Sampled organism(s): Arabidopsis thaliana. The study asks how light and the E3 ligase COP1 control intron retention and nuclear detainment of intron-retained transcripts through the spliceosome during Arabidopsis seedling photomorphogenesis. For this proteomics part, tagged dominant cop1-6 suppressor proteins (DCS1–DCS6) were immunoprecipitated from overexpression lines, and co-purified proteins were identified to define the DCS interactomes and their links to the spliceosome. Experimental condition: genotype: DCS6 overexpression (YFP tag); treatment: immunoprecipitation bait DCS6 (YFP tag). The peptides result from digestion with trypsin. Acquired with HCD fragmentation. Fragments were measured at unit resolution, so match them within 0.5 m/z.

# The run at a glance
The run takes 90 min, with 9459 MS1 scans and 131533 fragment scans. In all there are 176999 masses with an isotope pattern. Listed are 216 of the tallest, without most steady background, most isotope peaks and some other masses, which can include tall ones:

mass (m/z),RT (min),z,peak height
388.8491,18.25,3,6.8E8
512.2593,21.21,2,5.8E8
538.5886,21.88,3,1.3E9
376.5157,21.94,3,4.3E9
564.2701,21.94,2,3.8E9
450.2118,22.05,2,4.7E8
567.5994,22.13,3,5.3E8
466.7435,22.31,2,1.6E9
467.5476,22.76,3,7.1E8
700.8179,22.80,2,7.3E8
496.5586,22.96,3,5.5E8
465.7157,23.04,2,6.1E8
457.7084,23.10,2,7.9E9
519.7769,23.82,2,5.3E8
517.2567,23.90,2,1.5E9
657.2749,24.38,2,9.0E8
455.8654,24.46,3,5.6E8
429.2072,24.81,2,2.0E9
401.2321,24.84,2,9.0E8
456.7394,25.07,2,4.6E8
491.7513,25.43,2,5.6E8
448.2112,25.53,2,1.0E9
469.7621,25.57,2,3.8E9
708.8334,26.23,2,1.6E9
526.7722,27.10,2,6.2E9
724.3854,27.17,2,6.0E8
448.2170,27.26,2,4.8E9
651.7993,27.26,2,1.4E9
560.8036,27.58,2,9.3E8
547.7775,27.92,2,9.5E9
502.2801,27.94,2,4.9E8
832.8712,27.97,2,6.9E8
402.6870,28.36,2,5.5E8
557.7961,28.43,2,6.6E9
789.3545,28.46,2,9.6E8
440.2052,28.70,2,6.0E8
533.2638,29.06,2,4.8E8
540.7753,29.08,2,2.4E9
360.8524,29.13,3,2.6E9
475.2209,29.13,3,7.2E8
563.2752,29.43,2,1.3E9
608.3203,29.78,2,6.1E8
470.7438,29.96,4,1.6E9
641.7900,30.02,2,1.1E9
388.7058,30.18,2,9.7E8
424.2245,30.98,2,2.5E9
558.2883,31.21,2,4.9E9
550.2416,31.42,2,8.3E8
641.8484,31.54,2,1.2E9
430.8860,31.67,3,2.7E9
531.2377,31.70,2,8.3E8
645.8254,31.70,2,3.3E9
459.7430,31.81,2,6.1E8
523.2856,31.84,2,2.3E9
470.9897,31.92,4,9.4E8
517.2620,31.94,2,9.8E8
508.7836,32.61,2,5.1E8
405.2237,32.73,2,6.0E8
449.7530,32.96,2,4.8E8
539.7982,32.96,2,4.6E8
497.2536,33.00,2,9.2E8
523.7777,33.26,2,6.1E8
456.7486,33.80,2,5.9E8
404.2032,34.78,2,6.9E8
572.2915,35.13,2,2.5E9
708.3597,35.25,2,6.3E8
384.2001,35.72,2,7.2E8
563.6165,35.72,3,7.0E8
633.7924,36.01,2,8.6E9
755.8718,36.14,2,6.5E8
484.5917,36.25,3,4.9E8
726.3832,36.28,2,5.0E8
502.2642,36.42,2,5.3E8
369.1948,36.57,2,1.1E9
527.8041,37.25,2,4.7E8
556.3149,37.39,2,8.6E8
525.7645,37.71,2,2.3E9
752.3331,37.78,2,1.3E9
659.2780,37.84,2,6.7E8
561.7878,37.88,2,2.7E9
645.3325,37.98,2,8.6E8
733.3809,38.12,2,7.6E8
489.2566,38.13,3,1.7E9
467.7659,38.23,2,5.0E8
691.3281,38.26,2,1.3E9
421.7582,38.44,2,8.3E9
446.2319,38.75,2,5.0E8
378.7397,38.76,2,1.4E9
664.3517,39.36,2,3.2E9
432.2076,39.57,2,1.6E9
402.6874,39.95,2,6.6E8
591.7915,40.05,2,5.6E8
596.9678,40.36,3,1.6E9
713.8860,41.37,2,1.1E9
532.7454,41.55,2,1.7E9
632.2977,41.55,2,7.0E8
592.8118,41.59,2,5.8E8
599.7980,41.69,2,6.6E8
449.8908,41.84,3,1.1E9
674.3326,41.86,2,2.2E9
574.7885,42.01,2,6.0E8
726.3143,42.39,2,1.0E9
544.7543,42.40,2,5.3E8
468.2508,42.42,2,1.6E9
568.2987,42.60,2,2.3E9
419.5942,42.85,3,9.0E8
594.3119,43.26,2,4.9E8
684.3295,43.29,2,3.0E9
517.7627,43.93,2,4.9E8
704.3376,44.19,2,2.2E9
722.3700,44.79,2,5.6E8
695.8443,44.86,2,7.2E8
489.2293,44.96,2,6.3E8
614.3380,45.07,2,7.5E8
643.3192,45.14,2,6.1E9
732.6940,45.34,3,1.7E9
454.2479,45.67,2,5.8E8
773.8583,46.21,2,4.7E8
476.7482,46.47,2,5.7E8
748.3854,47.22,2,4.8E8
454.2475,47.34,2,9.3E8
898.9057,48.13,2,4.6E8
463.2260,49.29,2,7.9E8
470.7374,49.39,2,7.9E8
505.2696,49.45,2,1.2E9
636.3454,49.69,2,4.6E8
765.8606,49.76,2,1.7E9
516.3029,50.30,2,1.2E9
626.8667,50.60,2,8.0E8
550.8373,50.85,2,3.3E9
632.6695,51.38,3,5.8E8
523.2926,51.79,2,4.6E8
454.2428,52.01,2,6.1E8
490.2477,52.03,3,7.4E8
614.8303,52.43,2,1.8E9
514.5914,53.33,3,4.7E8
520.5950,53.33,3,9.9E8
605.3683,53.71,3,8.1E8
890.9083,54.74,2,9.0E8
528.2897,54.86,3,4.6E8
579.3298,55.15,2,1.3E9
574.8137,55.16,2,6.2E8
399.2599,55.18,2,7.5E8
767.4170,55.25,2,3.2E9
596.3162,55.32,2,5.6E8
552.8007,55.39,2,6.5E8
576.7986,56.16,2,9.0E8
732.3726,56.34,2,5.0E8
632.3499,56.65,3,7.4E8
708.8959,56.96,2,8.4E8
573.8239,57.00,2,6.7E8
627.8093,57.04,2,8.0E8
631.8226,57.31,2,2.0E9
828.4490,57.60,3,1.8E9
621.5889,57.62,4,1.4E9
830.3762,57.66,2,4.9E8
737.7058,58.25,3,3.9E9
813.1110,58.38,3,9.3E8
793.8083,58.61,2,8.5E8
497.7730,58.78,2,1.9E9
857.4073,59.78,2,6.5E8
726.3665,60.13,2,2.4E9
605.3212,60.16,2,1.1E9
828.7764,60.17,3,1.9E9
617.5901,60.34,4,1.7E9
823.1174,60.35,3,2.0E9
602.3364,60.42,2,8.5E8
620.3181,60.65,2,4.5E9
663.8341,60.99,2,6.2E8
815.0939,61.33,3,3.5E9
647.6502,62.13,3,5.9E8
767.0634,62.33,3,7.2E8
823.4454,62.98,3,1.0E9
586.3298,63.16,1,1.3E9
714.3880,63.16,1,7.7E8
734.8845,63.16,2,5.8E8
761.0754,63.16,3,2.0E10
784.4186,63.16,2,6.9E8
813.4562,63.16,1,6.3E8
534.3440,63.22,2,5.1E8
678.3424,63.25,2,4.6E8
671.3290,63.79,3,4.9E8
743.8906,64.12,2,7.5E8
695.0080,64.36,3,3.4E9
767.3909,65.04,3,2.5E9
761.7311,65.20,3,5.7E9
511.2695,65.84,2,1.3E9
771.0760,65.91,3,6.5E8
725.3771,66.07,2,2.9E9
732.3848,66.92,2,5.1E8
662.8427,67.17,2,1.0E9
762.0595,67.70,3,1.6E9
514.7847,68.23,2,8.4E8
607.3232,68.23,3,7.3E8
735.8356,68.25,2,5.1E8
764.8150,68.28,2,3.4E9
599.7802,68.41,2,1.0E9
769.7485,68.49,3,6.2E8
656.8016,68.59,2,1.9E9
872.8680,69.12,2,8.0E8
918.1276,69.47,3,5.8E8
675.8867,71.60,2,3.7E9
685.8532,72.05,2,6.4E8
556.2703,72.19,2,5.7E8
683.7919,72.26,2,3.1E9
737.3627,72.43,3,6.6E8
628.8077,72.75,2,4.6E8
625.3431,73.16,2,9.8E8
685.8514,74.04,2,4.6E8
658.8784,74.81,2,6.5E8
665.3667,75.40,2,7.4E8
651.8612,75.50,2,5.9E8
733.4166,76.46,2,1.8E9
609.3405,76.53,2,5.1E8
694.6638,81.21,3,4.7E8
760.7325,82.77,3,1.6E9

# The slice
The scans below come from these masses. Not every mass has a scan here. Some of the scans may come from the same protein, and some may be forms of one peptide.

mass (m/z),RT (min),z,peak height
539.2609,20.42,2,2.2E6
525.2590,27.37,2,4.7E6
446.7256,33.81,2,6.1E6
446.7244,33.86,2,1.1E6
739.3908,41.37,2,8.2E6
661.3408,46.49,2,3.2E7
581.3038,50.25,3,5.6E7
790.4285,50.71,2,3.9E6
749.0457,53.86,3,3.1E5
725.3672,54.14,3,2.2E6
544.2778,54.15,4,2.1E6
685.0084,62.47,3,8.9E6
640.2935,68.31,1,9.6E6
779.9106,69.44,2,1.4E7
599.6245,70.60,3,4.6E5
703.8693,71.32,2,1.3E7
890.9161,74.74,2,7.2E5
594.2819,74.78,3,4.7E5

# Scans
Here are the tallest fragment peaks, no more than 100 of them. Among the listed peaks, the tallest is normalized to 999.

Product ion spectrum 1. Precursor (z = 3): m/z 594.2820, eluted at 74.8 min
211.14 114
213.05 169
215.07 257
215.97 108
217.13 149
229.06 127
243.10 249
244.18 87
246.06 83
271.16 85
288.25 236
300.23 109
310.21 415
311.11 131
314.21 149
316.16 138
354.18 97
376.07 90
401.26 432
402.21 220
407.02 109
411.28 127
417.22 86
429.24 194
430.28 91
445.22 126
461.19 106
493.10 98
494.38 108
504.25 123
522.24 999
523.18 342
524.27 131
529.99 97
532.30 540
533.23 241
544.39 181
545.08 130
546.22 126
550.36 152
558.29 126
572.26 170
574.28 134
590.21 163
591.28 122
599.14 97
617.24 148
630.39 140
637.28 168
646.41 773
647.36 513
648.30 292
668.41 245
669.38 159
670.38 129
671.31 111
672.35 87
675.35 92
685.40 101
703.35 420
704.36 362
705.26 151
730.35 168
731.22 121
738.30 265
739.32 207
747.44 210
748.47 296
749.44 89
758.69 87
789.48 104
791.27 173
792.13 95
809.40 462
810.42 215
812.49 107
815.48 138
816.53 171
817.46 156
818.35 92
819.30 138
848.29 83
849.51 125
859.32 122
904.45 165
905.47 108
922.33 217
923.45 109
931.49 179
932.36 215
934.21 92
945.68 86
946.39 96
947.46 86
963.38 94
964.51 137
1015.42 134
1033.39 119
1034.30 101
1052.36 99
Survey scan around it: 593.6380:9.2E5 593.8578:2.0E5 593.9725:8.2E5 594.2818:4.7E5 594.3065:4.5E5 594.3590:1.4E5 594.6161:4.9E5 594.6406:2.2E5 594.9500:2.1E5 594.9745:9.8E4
What each peak is:
  310.21 y2+
  522.24 y4+
  637.28 y5+
  738.30 y6+
  809.40 y7+
  922.33 y8+
  617.24 b6+
  730.35 b7+
  859.32 b8+
  630.39 b12++
  523.18 y4+ iso1
  810.42 y7+ iso1
  923.45 y8+ iso1
Best match: GMIEDALEIATDPDYK, firm

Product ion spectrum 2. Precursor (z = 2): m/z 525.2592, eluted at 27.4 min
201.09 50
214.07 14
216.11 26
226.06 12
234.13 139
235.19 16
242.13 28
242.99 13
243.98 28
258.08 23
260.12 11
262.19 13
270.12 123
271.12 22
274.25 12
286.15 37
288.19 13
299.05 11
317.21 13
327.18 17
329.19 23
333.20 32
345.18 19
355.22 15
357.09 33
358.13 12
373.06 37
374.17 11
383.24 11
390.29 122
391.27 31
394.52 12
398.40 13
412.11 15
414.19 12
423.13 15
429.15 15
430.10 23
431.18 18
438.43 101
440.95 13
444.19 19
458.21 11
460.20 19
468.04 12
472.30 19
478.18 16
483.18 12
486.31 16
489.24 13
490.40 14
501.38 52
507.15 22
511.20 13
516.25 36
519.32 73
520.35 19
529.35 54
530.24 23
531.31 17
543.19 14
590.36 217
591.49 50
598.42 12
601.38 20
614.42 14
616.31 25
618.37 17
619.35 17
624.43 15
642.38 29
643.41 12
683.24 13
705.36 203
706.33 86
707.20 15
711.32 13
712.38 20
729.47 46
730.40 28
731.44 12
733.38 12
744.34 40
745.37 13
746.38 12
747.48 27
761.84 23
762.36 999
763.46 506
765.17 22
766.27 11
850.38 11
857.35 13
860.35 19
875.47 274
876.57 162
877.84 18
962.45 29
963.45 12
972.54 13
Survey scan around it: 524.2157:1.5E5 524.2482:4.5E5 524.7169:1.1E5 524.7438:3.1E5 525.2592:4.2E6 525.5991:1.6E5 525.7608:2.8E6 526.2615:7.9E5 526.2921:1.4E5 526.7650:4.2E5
What each peak is:
  234.13 y2+
  333.20 y3+
  390.29 y4+
  519.32 y5+
  590.36 y6+
  705.36 y7+
  762.36 y8+
  875.47 y9+
  438.43 y9++
  962.45 y10+
  216.11 y2-H2O+
  501.38 y5-H2O+
  744.34 y8-H2O+
  270.12 b3-H2O+
  642.38 b7-H2O+
  516.25 prec-H2O++
  391.27 y4+ iso1
  520.35 y5+ iso1
  591.49 y6+ iso1
  643.41 b7-H2O+ iso1
  706.33 y7+ iso1
  763.46 y8+ iso1
  876.57 y9+ iso1
  963.45 y10+ iso1
Best match: SSLGDAEGVSK, firm

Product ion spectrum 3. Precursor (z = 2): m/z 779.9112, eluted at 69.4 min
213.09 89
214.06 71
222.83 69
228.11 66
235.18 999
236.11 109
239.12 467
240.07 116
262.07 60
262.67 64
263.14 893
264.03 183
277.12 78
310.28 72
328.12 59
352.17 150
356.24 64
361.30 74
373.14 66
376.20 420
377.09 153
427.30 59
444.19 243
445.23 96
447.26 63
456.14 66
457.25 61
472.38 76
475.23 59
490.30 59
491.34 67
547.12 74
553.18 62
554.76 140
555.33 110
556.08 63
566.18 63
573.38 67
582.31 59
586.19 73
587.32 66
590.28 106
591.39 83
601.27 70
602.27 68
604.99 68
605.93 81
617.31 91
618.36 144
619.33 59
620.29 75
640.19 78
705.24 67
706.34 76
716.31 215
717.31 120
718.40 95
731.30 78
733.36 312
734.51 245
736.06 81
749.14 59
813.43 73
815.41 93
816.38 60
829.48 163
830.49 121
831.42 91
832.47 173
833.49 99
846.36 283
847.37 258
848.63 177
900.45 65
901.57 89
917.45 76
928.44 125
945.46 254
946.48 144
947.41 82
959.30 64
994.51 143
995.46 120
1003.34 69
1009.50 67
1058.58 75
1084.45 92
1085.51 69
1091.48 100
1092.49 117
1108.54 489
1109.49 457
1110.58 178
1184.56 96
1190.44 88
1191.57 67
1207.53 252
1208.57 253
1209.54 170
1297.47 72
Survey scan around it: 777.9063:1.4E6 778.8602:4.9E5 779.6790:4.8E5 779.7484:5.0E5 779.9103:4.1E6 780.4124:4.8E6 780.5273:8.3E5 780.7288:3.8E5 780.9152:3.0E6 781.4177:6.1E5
What each peak is:
  239.12 y2+
  352.17 y3+
  1084.45 y9+
  263.14 b2+
  376.20 b3+
  475.23 b4+
  590.28 b5+
  994.51 b8+
  1108.54 b9+
  554.76 b9++
  1207.53 b10+
  829.48 b7-H2O+
  1091.48 b9-NH3+
  235.18 a2+
  447.26 a4+
  377.09 b3+ iso1
  1085.51 y9+ iso1
Best match: VYLVDKEFNVIGY, firm

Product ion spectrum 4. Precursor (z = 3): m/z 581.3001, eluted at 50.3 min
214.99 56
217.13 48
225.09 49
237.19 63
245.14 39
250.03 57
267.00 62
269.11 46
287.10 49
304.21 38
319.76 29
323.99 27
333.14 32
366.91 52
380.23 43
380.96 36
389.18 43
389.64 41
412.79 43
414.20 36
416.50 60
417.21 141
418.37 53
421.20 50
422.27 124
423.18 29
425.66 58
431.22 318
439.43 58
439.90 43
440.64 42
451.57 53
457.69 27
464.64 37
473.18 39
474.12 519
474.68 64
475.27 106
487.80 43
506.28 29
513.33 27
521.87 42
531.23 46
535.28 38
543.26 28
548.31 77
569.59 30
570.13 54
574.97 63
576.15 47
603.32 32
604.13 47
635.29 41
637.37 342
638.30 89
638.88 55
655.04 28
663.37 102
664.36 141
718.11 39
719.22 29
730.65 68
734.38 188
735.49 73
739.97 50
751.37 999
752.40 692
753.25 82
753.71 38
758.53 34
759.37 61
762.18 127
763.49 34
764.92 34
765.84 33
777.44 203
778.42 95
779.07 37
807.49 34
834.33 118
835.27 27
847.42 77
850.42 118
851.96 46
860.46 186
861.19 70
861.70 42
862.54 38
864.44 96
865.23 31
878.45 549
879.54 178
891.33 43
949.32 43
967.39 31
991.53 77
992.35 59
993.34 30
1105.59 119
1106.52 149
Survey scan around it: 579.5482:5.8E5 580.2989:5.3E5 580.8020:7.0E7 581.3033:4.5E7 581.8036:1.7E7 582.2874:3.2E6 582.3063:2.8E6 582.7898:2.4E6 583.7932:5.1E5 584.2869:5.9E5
What each peak is:
  304.21 y2+
  417.21 y3+
  474.12 y4+
  637.37 y5+
  751.37 y6+
  864.44 y7+
  421.20 b3+
  777.44 b6+
  878.45 b7+
  991.53 b8+
  1105.59 b9+
  734.38 y6-NH3+
  759.37 b6-H2O+
  860.46 b7-H2O+
  850.42 a7+
  663.37 b5+ or b11++
  418.37 y3+ iso1
  638.30 y5+ iso1
  735.49 y6-NH3+ iso1
  778.42 b6+ iso1
  879.54 b7+ iso1
  992.35 b8+ iso1
Best match: TYRLENTLNYGLER, firm

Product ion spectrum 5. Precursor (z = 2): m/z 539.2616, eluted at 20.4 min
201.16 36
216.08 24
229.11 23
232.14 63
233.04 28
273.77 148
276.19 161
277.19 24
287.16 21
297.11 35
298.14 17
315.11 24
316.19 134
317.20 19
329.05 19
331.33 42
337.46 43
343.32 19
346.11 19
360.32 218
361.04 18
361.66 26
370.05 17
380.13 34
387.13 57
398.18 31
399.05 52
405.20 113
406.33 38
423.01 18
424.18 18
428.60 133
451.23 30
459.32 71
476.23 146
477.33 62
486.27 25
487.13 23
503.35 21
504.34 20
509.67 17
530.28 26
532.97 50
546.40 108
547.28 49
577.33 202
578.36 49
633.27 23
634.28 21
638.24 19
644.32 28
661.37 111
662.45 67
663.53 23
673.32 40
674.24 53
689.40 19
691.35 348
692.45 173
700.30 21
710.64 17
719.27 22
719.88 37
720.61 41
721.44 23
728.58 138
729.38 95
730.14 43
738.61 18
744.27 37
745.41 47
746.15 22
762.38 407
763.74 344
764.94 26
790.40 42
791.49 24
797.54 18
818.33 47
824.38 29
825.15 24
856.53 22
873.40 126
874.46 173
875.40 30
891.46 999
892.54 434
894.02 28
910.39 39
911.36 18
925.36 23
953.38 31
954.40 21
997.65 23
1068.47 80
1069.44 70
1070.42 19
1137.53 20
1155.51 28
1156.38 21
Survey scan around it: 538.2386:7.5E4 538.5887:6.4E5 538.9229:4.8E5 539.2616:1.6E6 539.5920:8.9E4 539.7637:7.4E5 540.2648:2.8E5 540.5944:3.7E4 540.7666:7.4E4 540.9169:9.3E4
What each peak is:
  276.19 y2+
  405.20 y3+
  476.23 y4+
  577.33 y5+
  691.35 y6+
  762.38 y7+
  891.46 y8+
  316.19 b3+
  459.32 y4-NH3+
  745.41 y7-NH3+
  873.40 y8-H2O+
  874.46 y8-NH3+
  406.33 y3+ iso1
  477.33 y4+ iso1
  578.36 y5+ iso1
  692.45 y6+ iso1
  892.54 y8+ iso1
Best match: SVEANTAETR, firm

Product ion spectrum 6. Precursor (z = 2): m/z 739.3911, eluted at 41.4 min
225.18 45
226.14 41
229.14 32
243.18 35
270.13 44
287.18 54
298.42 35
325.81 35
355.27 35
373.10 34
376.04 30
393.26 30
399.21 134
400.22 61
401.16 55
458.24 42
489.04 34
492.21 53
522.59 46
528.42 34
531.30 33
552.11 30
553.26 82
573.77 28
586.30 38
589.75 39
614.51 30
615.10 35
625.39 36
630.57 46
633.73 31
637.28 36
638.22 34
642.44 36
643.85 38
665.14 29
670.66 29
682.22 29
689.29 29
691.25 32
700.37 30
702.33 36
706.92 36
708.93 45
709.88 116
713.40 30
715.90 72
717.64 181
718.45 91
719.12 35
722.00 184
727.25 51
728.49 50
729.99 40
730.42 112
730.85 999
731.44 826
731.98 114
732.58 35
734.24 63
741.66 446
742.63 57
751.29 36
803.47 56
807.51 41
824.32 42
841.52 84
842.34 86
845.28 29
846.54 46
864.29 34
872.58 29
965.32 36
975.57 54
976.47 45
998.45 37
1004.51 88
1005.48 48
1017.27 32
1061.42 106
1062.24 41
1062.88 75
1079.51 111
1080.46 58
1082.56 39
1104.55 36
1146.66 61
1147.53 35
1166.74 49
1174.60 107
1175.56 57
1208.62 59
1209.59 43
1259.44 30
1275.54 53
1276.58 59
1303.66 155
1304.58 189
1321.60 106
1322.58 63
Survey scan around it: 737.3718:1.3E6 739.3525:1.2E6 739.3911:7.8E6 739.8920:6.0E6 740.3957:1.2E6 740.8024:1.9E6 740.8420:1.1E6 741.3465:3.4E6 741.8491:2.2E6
Relative to scan 4, this peptide measures about 264.11 Da lighter. The peaks in common include scan 4's y5+ and y6+. Moved by the same mass: that scan's b9+ to 841.52 (b7+ here).
What each peak is:
  637.28 y5+
  751.29 y6+
  1079.51 y9+
  1208.62 y10+
  1321.60 y11+
  270.13 b2+
  399.21 b3+
  841.52 b7+
  1004.51 b8+
  1061.42 b9+
  1174.60 b10+
  1303.66 b11+
  1304.58 y11-NH3+
  824.32 b7-NH3+
  586.30 a5+
  730.85 prec-H2O++
  1005.48 b8+ iso1
  1062.24 b9+ iso1
  1080.46 y9+ iso1
  1175.56 b10+ iso1
  1209.59 y10+ iso1
  1322.58 y11+ iso1
Best match: RLENTLNYGLER, firm

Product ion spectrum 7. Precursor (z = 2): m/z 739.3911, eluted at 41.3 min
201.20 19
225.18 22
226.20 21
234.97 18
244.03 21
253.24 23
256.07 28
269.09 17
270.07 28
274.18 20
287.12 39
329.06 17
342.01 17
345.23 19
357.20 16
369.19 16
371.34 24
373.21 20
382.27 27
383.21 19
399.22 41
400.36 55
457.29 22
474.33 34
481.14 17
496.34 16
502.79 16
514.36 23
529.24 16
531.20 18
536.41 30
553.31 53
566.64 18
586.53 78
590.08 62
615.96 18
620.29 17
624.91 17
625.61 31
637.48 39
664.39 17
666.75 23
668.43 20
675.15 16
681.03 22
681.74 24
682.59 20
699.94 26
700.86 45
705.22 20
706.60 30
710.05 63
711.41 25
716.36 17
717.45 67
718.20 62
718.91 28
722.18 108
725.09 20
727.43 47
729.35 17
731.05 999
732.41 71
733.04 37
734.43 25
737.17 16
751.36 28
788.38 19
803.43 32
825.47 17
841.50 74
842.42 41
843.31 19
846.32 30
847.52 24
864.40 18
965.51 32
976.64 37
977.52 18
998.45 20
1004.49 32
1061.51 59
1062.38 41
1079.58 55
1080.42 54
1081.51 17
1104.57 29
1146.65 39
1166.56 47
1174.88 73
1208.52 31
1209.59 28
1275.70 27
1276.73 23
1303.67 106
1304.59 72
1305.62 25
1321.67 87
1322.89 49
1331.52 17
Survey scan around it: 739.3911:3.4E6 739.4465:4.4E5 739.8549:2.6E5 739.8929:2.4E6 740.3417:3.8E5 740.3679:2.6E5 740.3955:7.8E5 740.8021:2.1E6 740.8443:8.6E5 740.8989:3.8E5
Same precursor as scan 6 and at about the same time. Shared peaks include scan 6's b7+, b8+, b11+, y5+, y6+, y9+, y10+ and y11+.
What each peak is:
  474.33 y4+
  637.48 y5+
  751.36 y6+
  965.51 y8+
  1079.58 y9+
  1208.52 y10+
  1321.67 y11+
  727.43 b6+
  841.50 b7+
  1004.49 b8+
  1303.67 b11+
  287.12 y2-NH3+
  457.29 y4-NH3+
  734.43 y6-NH3+
  253.24 b2-NH3+
  382.27 b3-NH3+
  371.34 a3+
  1146.65 a10+
  1275.70 a11+
  842.42 b7+ iso1
  1209.59 y10+ iso1
Best match: RLENTLNYGLER, firm

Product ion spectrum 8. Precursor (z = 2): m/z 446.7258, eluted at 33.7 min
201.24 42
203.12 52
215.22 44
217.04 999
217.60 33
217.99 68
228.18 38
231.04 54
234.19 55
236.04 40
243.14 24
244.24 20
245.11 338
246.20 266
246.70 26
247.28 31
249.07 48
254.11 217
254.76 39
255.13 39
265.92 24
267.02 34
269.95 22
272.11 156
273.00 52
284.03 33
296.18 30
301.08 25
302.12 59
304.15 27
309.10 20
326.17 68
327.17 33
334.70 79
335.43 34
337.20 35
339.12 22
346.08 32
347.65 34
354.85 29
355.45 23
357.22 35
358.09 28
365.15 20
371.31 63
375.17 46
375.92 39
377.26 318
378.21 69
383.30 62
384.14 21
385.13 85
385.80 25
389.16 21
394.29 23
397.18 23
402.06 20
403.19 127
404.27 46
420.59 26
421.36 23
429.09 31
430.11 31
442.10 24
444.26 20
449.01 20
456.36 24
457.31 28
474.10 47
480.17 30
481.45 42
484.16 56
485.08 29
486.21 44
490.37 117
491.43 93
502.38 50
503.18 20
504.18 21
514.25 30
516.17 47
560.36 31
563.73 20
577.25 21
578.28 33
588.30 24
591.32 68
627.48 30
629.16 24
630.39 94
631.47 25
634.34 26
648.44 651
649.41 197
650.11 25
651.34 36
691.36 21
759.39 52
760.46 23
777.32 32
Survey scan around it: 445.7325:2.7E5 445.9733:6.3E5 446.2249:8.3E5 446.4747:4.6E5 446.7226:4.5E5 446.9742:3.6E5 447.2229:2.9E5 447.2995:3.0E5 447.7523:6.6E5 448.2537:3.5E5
What each peak is:
  246.20 y2+
  377.26 y3+
  490.37 y4+
  648.44 y6+
  245.11 b2+
  302.12 b3+
  403.19 b4+
  516.17 b5+
  630.39 y6-H2O+
  759.39 y7-H2O+
  385.13 b4-H2O+
  217.04 a2+
  378.21 y3+ iso1
  404.27 b4+ iso1
  649.41 y6+ iso1
Best match: DEGTIMVK, firm

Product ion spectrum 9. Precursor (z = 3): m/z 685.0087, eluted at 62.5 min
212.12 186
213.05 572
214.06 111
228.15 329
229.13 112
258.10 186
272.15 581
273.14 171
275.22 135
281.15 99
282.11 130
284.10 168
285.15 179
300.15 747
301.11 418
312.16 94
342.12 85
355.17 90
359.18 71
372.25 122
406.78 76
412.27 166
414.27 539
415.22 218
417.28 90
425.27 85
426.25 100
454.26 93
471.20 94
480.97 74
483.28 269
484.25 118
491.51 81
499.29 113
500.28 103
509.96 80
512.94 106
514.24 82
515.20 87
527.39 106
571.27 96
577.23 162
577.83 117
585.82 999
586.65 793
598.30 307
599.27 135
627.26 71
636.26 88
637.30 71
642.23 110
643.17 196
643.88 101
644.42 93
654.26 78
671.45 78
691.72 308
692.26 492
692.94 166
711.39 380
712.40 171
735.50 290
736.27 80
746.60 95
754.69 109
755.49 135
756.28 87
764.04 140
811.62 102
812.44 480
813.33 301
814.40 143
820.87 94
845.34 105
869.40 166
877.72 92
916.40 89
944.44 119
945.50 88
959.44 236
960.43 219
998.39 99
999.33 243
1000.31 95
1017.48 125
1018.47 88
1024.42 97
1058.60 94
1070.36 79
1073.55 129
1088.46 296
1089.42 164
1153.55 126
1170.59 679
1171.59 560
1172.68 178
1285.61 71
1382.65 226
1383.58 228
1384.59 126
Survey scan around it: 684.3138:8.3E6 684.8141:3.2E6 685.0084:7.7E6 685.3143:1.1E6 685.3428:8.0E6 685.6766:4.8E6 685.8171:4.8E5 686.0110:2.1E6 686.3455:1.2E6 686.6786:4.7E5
What each peak is:
  275.22 y2+
  412.27 y3+
  483.28 y4+
  598.30 y5+
  711.39 y6+
  812.44 y7+
  406.78 y7++
  959.44 y8+
  1073.55 y9+
  1170.59 y10+
  585.82 y10++
  1285.61 y11+
  1382.65 y12+
  692.26 y12++
  735.50 y13++
  764.04 y14++
  509.96 y14+++
  877.72 y16++
  300.15 b2+
  414.27 b3+
  527.39 b4+
  671.45 b6+
  1153.55 y10-NH3+
  654.26 b6-NH3+
  272.15 a2+
  499.29 a4+
  484.25 y4+ iso1
  599.27 y5+ iso1
  712.40 y6+ iso1
  813.33 y7+ iso1
  1171.59 y10+ iso1
  1383.58 y12+ iso1
Best match: IWNLGSPDPNFTLDAHQK, firm

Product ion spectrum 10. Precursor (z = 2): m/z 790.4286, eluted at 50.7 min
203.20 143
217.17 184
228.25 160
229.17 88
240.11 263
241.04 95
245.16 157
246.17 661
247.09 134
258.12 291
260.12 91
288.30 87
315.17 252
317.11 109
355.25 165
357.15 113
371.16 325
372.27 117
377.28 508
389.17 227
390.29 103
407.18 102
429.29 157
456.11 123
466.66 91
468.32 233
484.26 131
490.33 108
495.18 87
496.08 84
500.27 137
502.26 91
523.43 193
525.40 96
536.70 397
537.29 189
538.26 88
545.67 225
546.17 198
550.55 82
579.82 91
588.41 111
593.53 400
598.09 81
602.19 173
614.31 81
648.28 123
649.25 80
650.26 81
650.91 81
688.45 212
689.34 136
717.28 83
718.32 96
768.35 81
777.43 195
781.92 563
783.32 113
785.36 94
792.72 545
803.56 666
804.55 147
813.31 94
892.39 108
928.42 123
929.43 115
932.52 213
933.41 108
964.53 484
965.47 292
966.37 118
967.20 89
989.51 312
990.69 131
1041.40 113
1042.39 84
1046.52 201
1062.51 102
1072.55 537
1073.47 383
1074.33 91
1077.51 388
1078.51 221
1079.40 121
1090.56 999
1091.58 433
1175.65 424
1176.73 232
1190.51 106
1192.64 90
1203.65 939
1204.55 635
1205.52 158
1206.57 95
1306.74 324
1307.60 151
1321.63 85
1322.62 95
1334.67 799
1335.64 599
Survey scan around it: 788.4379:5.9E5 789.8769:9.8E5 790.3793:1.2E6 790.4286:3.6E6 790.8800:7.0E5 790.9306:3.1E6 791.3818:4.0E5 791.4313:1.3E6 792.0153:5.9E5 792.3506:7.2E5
Relative to scan 8, this peptide measures about 687.41 Da heavier. Shared peaks include that scan's y2+, y3+, y4+ and y6+. Moved by the same mass: scan 8's b2+ to 932.52 (b8+ here), b3+ to 989.51 (b9+ here), b4+ to 1090.56 (b10+ here), b5+ to 1203.65 (b11+ here).
What each peak is:
  246.17 y2+
  377.28 y3+
  490.33 y4+
  648.28 y6+
  777.43 y7+
  389.17 y7++
  892.39 y8+
  355.25 b3+
  468.32 b4+
  525.40 b5+
  688.45 b6+
  803.56 b7+
  932.52 b8+
  989.51 b9+
  1090.56 b10+
  1203.65 b11+
  1334.67 b12+
  785.36 b7-H2O+
  1072.55 b10-H2O+
  228.25 a2+ or y2-H2O+
  804.55 b7+ iso1
  933.41 b8+ iso1
  990.69 b9+ iso1
  1073.47 b10-H2O+ iso1
  1091.58 b10+ iso1
  1204.55 b11+ iso1
  1335.64 b12+ iso1
Best match: RVVIGYDEGTIMVK, firm

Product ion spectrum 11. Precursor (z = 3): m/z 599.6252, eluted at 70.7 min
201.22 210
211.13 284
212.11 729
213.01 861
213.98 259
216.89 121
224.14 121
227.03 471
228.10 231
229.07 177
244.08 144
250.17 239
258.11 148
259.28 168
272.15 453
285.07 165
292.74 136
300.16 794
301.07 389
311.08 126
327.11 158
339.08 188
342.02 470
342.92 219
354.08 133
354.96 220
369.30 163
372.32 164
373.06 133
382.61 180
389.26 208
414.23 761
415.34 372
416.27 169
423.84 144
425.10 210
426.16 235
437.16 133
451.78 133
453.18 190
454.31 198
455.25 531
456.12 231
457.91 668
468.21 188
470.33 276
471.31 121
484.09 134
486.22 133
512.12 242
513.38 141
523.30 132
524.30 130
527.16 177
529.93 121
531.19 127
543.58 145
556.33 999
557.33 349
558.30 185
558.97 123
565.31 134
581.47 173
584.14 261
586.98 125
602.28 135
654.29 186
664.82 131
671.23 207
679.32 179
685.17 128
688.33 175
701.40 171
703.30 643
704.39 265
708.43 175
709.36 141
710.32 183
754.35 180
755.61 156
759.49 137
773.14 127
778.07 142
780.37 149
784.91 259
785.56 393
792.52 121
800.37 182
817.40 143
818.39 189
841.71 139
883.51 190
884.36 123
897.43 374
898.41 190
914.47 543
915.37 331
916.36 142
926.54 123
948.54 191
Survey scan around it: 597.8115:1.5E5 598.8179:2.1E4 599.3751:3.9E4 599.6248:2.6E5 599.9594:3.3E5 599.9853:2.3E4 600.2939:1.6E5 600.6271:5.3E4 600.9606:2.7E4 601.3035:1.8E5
Relative to scan 9, the neutral mass is about 256.15 Da lighter. Recurring here: scan 9's b2+ and b3+. Shifted by that mass: that scan's y4+ to 227.03 (y2+ here), y5+ to 342.02 (y3+ here), y6+ to 455.25 (y4+ here), y7+ to 556.33 (y5+ here), y8+ to 703.30 (y6+ here).
What each peak is:
  227.03 y2+
  342.02 y3+
  455.25 y4+
  556.33 y5+
  703.30 y6+
  817.40 y7+
  914.47 y8+
  457.91 y8++
  300.16 b2+
  414.23 b3+
  883.51 b8+
  437.16 y4-H2O+
  800.37 y7-NH3+
  654.29 b6-NH3+
  272.15 a2+
  557.33 y5+ iso1
  704.39 y6+ iso1
  884.36 b8+ iso1
  915.37 y8+ iso1
Best match: IWNLGSPDPNFTLDAH, firm

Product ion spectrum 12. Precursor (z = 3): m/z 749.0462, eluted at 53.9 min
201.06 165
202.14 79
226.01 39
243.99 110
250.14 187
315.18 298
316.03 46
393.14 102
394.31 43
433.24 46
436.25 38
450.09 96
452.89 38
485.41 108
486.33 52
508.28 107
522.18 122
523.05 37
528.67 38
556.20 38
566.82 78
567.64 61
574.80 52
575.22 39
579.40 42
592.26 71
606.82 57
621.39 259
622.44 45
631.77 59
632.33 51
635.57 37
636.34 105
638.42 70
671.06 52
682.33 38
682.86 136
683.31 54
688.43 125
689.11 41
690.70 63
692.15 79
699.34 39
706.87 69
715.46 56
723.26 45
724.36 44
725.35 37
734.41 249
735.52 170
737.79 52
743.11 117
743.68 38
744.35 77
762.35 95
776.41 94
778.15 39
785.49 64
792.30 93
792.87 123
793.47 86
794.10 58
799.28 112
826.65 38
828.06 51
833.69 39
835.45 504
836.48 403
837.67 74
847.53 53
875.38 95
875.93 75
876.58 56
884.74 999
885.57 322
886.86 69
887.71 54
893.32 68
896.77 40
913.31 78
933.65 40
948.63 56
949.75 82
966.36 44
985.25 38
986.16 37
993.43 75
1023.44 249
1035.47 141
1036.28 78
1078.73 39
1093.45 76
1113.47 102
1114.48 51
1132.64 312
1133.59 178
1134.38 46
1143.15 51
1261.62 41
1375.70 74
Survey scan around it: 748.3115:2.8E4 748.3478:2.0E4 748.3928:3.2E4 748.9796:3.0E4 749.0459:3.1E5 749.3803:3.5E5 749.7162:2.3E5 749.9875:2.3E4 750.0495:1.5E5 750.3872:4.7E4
What each peak is:
  393.14 y3+
  522.18 y4+
  621.39 y5+
  734.41 y6+
  835.45 y7+
  948.63 y8+
  1035.47 y9+
  1132.64 y10+
  566.82 y10++
  1375.70 y12+
  688.43 y12++
  792.87 y14++
  884.74 y16++
  1023.44 y18++
  201.06 b2+
  315.18 b3+
  575.22 b5+
  799.28 b7+
  1113.47 b10+
  450.09 a4+
  743.11 prec-H2O+++
  523.05 y4+ iso1
  622.44 y5+ iso1
  1036.28 y9+ iso1
  1114.48 b10+ iso1
  1133.59 y10+ iso1
Best match: AENYPSHADKPSITLVEAFR, firm

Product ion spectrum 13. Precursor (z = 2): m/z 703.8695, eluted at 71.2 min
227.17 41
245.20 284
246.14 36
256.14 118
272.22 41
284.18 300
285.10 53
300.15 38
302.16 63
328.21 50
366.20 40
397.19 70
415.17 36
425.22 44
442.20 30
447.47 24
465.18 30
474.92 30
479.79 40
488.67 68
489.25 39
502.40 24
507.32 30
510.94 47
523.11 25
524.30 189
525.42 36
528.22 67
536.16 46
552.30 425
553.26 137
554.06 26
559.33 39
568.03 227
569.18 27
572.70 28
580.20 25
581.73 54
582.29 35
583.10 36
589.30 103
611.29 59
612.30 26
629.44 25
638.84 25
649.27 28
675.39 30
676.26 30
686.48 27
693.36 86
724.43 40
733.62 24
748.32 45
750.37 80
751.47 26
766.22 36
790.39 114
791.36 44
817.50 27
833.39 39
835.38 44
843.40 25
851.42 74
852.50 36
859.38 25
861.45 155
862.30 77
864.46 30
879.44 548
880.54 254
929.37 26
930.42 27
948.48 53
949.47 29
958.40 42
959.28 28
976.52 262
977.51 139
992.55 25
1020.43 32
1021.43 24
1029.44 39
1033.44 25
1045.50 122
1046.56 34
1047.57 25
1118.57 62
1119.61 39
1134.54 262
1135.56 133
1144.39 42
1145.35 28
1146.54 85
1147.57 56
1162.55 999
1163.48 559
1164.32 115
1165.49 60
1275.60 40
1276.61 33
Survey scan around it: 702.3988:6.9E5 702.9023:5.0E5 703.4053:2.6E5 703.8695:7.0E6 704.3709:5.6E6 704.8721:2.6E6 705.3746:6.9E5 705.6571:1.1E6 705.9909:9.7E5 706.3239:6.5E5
What each peak is:
  245.20 y2+
  992.55 y8+
  302.16 b3+
  415.17 b4+
  552.30 b5+
  649.27 b6+
  750.37 b7+
  879.44 b8+
  976.52 b9+
  1162.55 b10+
  1275.60 b11+
  227.17 y2-H2O+
  284.18 b3-H2O+
  397.19 b4-H2O+
  861.45 b8-H2O+
  958.40 b9-H2O+
  524.30 a5+
  851.42 a8+
  948.48 a9+
  1134.54 a10+
  553.26 b5+ iso1
  751.47 b7+ iso1
  862.30 b8-H2O+ iso1
  880.54 b8+ iso1
  959.28 b9-H2O+ iso1
  977.51 b9+ iso1
  1163.48 b10+ iso1
  1276.61 b11+ iso1
Best match: SVDLHPTEPWIL, firm

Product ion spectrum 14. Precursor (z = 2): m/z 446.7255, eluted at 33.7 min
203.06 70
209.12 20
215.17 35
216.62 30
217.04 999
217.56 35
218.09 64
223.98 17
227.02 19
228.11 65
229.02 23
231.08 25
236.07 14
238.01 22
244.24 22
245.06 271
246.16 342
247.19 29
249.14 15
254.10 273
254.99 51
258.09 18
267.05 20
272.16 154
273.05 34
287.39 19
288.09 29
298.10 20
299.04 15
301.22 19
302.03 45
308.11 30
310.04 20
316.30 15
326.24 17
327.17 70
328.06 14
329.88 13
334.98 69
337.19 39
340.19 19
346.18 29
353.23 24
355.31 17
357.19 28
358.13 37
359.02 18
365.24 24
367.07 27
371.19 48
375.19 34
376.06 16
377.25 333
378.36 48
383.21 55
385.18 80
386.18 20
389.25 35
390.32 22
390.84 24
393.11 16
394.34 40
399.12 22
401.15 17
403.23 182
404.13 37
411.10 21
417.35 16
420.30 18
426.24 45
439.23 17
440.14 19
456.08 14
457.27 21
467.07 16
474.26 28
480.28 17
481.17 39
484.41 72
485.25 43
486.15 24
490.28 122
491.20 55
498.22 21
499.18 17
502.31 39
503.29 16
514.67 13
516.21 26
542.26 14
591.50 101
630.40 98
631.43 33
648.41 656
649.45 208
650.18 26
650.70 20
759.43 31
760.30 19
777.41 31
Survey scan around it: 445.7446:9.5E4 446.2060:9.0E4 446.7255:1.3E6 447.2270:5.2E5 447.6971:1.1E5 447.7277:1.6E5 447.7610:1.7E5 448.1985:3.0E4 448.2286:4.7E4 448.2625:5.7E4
The same precursor as scan 8 and at about the same time. Shared peaks include that scan's b2+, b3+, b4+, b5+, y2+, y3+, y4+ and y6+.
What each peak is:
  246.16 y2+
  377.25 y3+
  490.28 y4+
  591.50 y5+
  648.41 y6+
  777.41 y7+
  245.06 b2+
  302.03 b3+
  403.23 b4+
  516.21 b5+
  630.40 y6-H2O+
  759.43 y7-H2O+
  385.18 b4-H2O+
  498.22 b5-H2O+
  217.04 a2+
  378.36 y3+ iso1
  386.18 b4-H2O+ iso1
  404.13 b4+ iso1
  491.20 y4+ iso1
  649.45 y6+ iso1
  760.30 y7-H2O+ iso1
Best match: DEGTIMVK, firm

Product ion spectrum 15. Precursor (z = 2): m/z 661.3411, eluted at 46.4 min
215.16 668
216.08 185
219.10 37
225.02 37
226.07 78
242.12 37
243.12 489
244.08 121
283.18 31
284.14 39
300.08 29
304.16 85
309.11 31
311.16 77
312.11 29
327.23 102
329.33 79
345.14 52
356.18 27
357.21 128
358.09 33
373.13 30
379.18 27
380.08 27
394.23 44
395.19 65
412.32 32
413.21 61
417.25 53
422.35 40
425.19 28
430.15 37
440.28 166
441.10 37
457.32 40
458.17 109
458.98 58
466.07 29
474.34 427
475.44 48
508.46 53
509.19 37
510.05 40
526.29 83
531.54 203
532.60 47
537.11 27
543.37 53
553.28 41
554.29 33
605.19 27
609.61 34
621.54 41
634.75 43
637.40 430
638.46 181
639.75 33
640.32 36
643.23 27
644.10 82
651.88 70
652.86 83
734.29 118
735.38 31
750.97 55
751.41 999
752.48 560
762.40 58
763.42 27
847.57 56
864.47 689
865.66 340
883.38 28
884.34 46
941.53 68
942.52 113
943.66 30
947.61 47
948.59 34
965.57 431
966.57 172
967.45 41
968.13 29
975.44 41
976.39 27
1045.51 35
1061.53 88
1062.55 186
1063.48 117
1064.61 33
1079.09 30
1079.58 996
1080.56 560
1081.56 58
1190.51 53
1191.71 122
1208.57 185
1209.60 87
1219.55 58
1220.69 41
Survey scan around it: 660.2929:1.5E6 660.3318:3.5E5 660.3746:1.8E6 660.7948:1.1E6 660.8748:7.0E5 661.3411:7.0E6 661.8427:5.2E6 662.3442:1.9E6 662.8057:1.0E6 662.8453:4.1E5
Compared with scan 6, this peptide measures about 156.10 Da lighter. Recurring here: that scan's y5+, y6+, y9+ and y10+. Shifted by that mass: scan 6's b3+ to 243.12 (b2+ here).
What each peak is:
  304.16 y2+
  417.25 y3+
  474.34 y4+
  637.40 y5+
  751.41 y6+
  864.47 y7+
  965.57 y8+
  1079.58 y9+
  1208.57 y10+
  243.12 b2+
  357.21 b3+
  458.17 b4+
  457.32 y4-NH3+
  734.29 y6-NH3+
  947.61 y8-H2O+
  1061.53 y9-H2O+
  1062.55 y9-NH3+
  531.54 y9-H2O++
  1190.51 y10-H2O+
  440.28 b4-H2O+
  553.28 b5-H2O+
  215.16 a2+
  543.37 a5+
  358.09 b3+ iso1
  441.10 b4-H2O+ iso1
  475.44 y4+ iso1
  638.46 y5+ iso1
  735.38 y6-NH3+ iso1
  752.48 y6+ iso1
  865.66 y7+ iso1
  966.57 y8+ iso1
  1063.48 y9-NH3+ iso1
  1080.56 y9+ iso1
  1209.60 y10+ iso1
Best match: LENTLNYGLER, firm

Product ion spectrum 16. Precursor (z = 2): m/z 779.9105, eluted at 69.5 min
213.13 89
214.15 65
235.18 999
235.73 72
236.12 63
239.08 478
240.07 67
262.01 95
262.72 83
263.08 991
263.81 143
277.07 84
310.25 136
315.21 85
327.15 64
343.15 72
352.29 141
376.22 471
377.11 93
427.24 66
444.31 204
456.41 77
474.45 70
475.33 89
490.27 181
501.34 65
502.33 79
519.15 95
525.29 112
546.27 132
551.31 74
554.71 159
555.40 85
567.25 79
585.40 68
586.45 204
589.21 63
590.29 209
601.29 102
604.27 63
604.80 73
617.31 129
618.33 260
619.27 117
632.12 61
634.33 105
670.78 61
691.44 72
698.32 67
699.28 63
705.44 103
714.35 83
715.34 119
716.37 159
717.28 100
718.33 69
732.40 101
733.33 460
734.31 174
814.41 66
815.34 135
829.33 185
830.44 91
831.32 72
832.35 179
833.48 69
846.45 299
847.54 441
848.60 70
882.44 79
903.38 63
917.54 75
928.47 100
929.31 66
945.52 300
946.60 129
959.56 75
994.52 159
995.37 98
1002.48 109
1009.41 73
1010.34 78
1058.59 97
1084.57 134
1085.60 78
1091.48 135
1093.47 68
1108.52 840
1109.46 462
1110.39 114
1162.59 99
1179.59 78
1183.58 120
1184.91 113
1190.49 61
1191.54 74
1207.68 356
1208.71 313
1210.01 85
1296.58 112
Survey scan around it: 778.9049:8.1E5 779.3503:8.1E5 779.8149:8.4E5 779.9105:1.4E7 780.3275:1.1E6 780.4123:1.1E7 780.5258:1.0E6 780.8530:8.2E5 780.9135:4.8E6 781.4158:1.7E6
The same precursor as scan 3 and at about the same time. The peaks in common include that scan's b4+, b5+, b8+, b9+, b10+, y2+, y3+ and y9+.
What each peak is:
  239.08 y2+
  352.29 y3+
  1084.57 y9+
  1183.58 y10+
  1296.58 y11+
  263.08 b2+
  376.22 b3+
  475.33 b4+
  590.29 b5+
  847.54 b7+
  994.52 b8+
  1108.52 b9+
  1207.68 b10+
  1091.48 b9-NH3+
  235.18 a2+
  1179.59 a10+
  377.11 b3+ iso1
  848.60 b7+ iso1
  995.37 b8+ iso1
  1085.60 y9+ iso1
  1109.46 b9+ iso1
  1208.71 b10+ iso1
Best match: VYLVDKEFNVIGY, firm

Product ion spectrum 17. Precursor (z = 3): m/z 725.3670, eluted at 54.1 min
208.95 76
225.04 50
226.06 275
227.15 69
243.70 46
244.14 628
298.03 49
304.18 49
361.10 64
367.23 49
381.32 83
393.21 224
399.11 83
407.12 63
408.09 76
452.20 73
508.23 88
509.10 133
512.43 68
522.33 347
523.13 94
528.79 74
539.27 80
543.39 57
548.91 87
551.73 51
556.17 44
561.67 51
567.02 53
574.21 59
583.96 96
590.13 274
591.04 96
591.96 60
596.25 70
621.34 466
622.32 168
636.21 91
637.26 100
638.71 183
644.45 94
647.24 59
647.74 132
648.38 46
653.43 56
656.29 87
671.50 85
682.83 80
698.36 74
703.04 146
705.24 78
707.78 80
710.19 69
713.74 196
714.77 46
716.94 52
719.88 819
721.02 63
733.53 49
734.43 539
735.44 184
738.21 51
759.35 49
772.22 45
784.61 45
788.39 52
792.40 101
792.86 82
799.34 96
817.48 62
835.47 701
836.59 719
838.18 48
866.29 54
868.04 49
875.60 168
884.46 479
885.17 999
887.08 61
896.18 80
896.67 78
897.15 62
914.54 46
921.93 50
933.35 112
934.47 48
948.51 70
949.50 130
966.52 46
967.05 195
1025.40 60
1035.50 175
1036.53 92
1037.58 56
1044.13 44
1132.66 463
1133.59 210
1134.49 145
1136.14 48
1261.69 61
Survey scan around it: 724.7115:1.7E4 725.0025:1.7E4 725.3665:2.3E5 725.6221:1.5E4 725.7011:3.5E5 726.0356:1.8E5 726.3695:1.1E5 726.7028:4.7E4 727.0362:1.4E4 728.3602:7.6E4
Relative to scan 12, the neutral mass is about 71.04 Da lighter. Shared peaks include that scan's y6+, y7+, y8+, y9+, y10+, y10++, y14++ and y16++. Moved by the same mass: scan 12's b3+ to 244.14 (b2+ here).
What each peak is:
  393.21 y3+
  522.33 y4+
  621.34 y5+
  734.43 y6+
  835.47 y7+
  948.51 y8+
  1035.50 y9+
  1132.66 y10+
  567.02 y10++
  792.40 y14++
  884.46 y16++
  590.13 y16+++
  644.45 y17+++
  244.14 b2+
  407.12 b3+
  799.34 b7+
  304.18 y2-H2O+
  817.48 y7-H2O+
  875.60 y16-H2O++
  226.06 b2-H2O+
  574.21 b5-NH3+
  1025.40 b9-NH3+
  523.13 y4+ iso1
  622.32 y5+ iso1
  735.44 y6+ iso1
  1036.53 y9+ iso1
  1133.59 y10+ iso1
Best match: ENYPSHADKPSITLVEAFR, firm

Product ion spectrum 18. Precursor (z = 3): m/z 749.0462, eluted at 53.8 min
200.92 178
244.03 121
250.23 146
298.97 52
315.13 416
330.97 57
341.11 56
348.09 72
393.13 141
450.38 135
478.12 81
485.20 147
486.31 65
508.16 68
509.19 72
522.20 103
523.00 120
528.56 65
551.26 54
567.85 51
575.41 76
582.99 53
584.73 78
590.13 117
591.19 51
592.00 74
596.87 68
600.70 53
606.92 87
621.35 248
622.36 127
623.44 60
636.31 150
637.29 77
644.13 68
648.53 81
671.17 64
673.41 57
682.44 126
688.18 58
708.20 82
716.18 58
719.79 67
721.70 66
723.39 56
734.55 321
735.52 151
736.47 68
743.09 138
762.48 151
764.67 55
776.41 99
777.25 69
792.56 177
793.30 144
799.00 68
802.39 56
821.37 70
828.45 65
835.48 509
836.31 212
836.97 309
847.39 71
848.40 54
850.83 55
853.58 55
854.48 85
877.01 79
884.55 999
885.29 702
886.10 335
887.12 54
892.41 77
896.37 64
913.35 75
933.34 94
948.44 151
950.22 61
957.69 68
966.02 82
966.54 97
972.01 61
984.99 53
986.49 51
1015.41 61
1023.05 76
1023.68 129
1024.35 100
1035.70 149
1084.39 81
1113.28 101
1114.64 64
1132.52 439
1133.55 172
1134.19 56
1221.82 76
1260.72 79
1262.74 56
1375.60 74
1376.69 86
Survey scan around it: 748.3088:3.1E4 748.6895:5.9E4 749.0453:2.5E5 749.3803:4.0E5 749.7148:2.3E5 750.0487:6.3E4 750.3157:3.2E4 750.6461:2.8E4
The same precursor as scan 12 and at about the same time. Recurring here: that scan's y6+, y7+, y8+, y9+, y10+, y14++, y16++ and y18++.
What each peak is:
  393.13 y3+
  522.20 y4+
  621.35 y5+
  734.55 y6+
  835.48 y7+
  948.44 y8+
  1035.70 y9+
  1132.52 y10+
  1260.72 y11+
  792.56 y14++
  884.55 y16++
  590.13 y16+++
  966.02 y17++
  1023.05 y18++
  682.44 y18+++
  200.92 b2+
  315.13 b3+
  478.12 b4+
  743.09 prec-H2O+++
  622.36 y5+ iso1
  735.52 y6+ iso1
  836.31 y7+ iso1
  1133.55 y10+ iso1
Best match: AENYPSHADKPSITLVEAFR, firm

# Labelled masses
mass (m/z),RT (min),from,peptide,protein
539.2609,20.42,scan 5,SVEANTAETR,At3g15980
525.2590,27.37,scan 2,SSLGDAEGVSK,At3g15980
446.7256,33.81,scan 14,DEGTIMVK,At3g15980 (or a close relative)
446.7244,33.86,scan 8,DEGTIMVK,At3g15980 (or a close relative)
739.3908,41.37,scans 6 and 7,RLENTLNYGLER,At3g15980 (or a close relative)
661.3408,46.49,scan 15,LENTLNYGLER,At3g15980 (or a close relative)
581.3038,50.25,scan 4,TYRLENTLNYGLER,At3g15980 (or a close relative)
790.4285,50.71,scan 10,RVVIGYDEGTIMVK,At3g15980 (or a close relative)
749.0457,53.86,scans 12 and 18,AENYPSHADKPSITLVEAFR,At3g15980
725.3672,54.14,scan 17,ENYPSHADKPSITLVEAFR,At3g15980
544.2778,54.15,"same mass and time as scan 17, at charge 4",ENYPSHADKPSITLVEAFR,At3g15980
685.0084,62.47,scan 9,IWNLGSPDPNFTLDAHQK,At3g15980 (or a close relative)
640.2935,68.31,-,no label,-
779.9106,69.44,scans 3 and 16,VYLVDKEFNVIGY,At3g15980
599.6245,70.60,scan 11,IWNLGSPDPNFTLDAH,At3g15980 (or a close relative)
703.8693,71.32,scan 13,SVDLHPTEPWIL,At3g15980 (or a close relative)
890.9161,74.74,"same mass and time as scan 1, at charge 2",GMIEDALEIATDPDYK,At3g15980
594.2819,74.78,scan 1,GMIEDALEIATDPDYK,At3g15980

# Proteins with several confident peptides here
- Scans 1, 2, 3, 4, 5, 6, 7, 8, 9, 10, 11, 12, 13, 14, 15, 16, 17 and 18: 14 peptides of Coatomer subunit beta'-3 (At3g15980, Q8L828). These scans cover residues 20-31, 169-186, 260-273, 285-298, 574-586, 630-645, 705-715, 807-816 and 822-841 of its 909 residues. 8 of the peptides could also come from a close relative.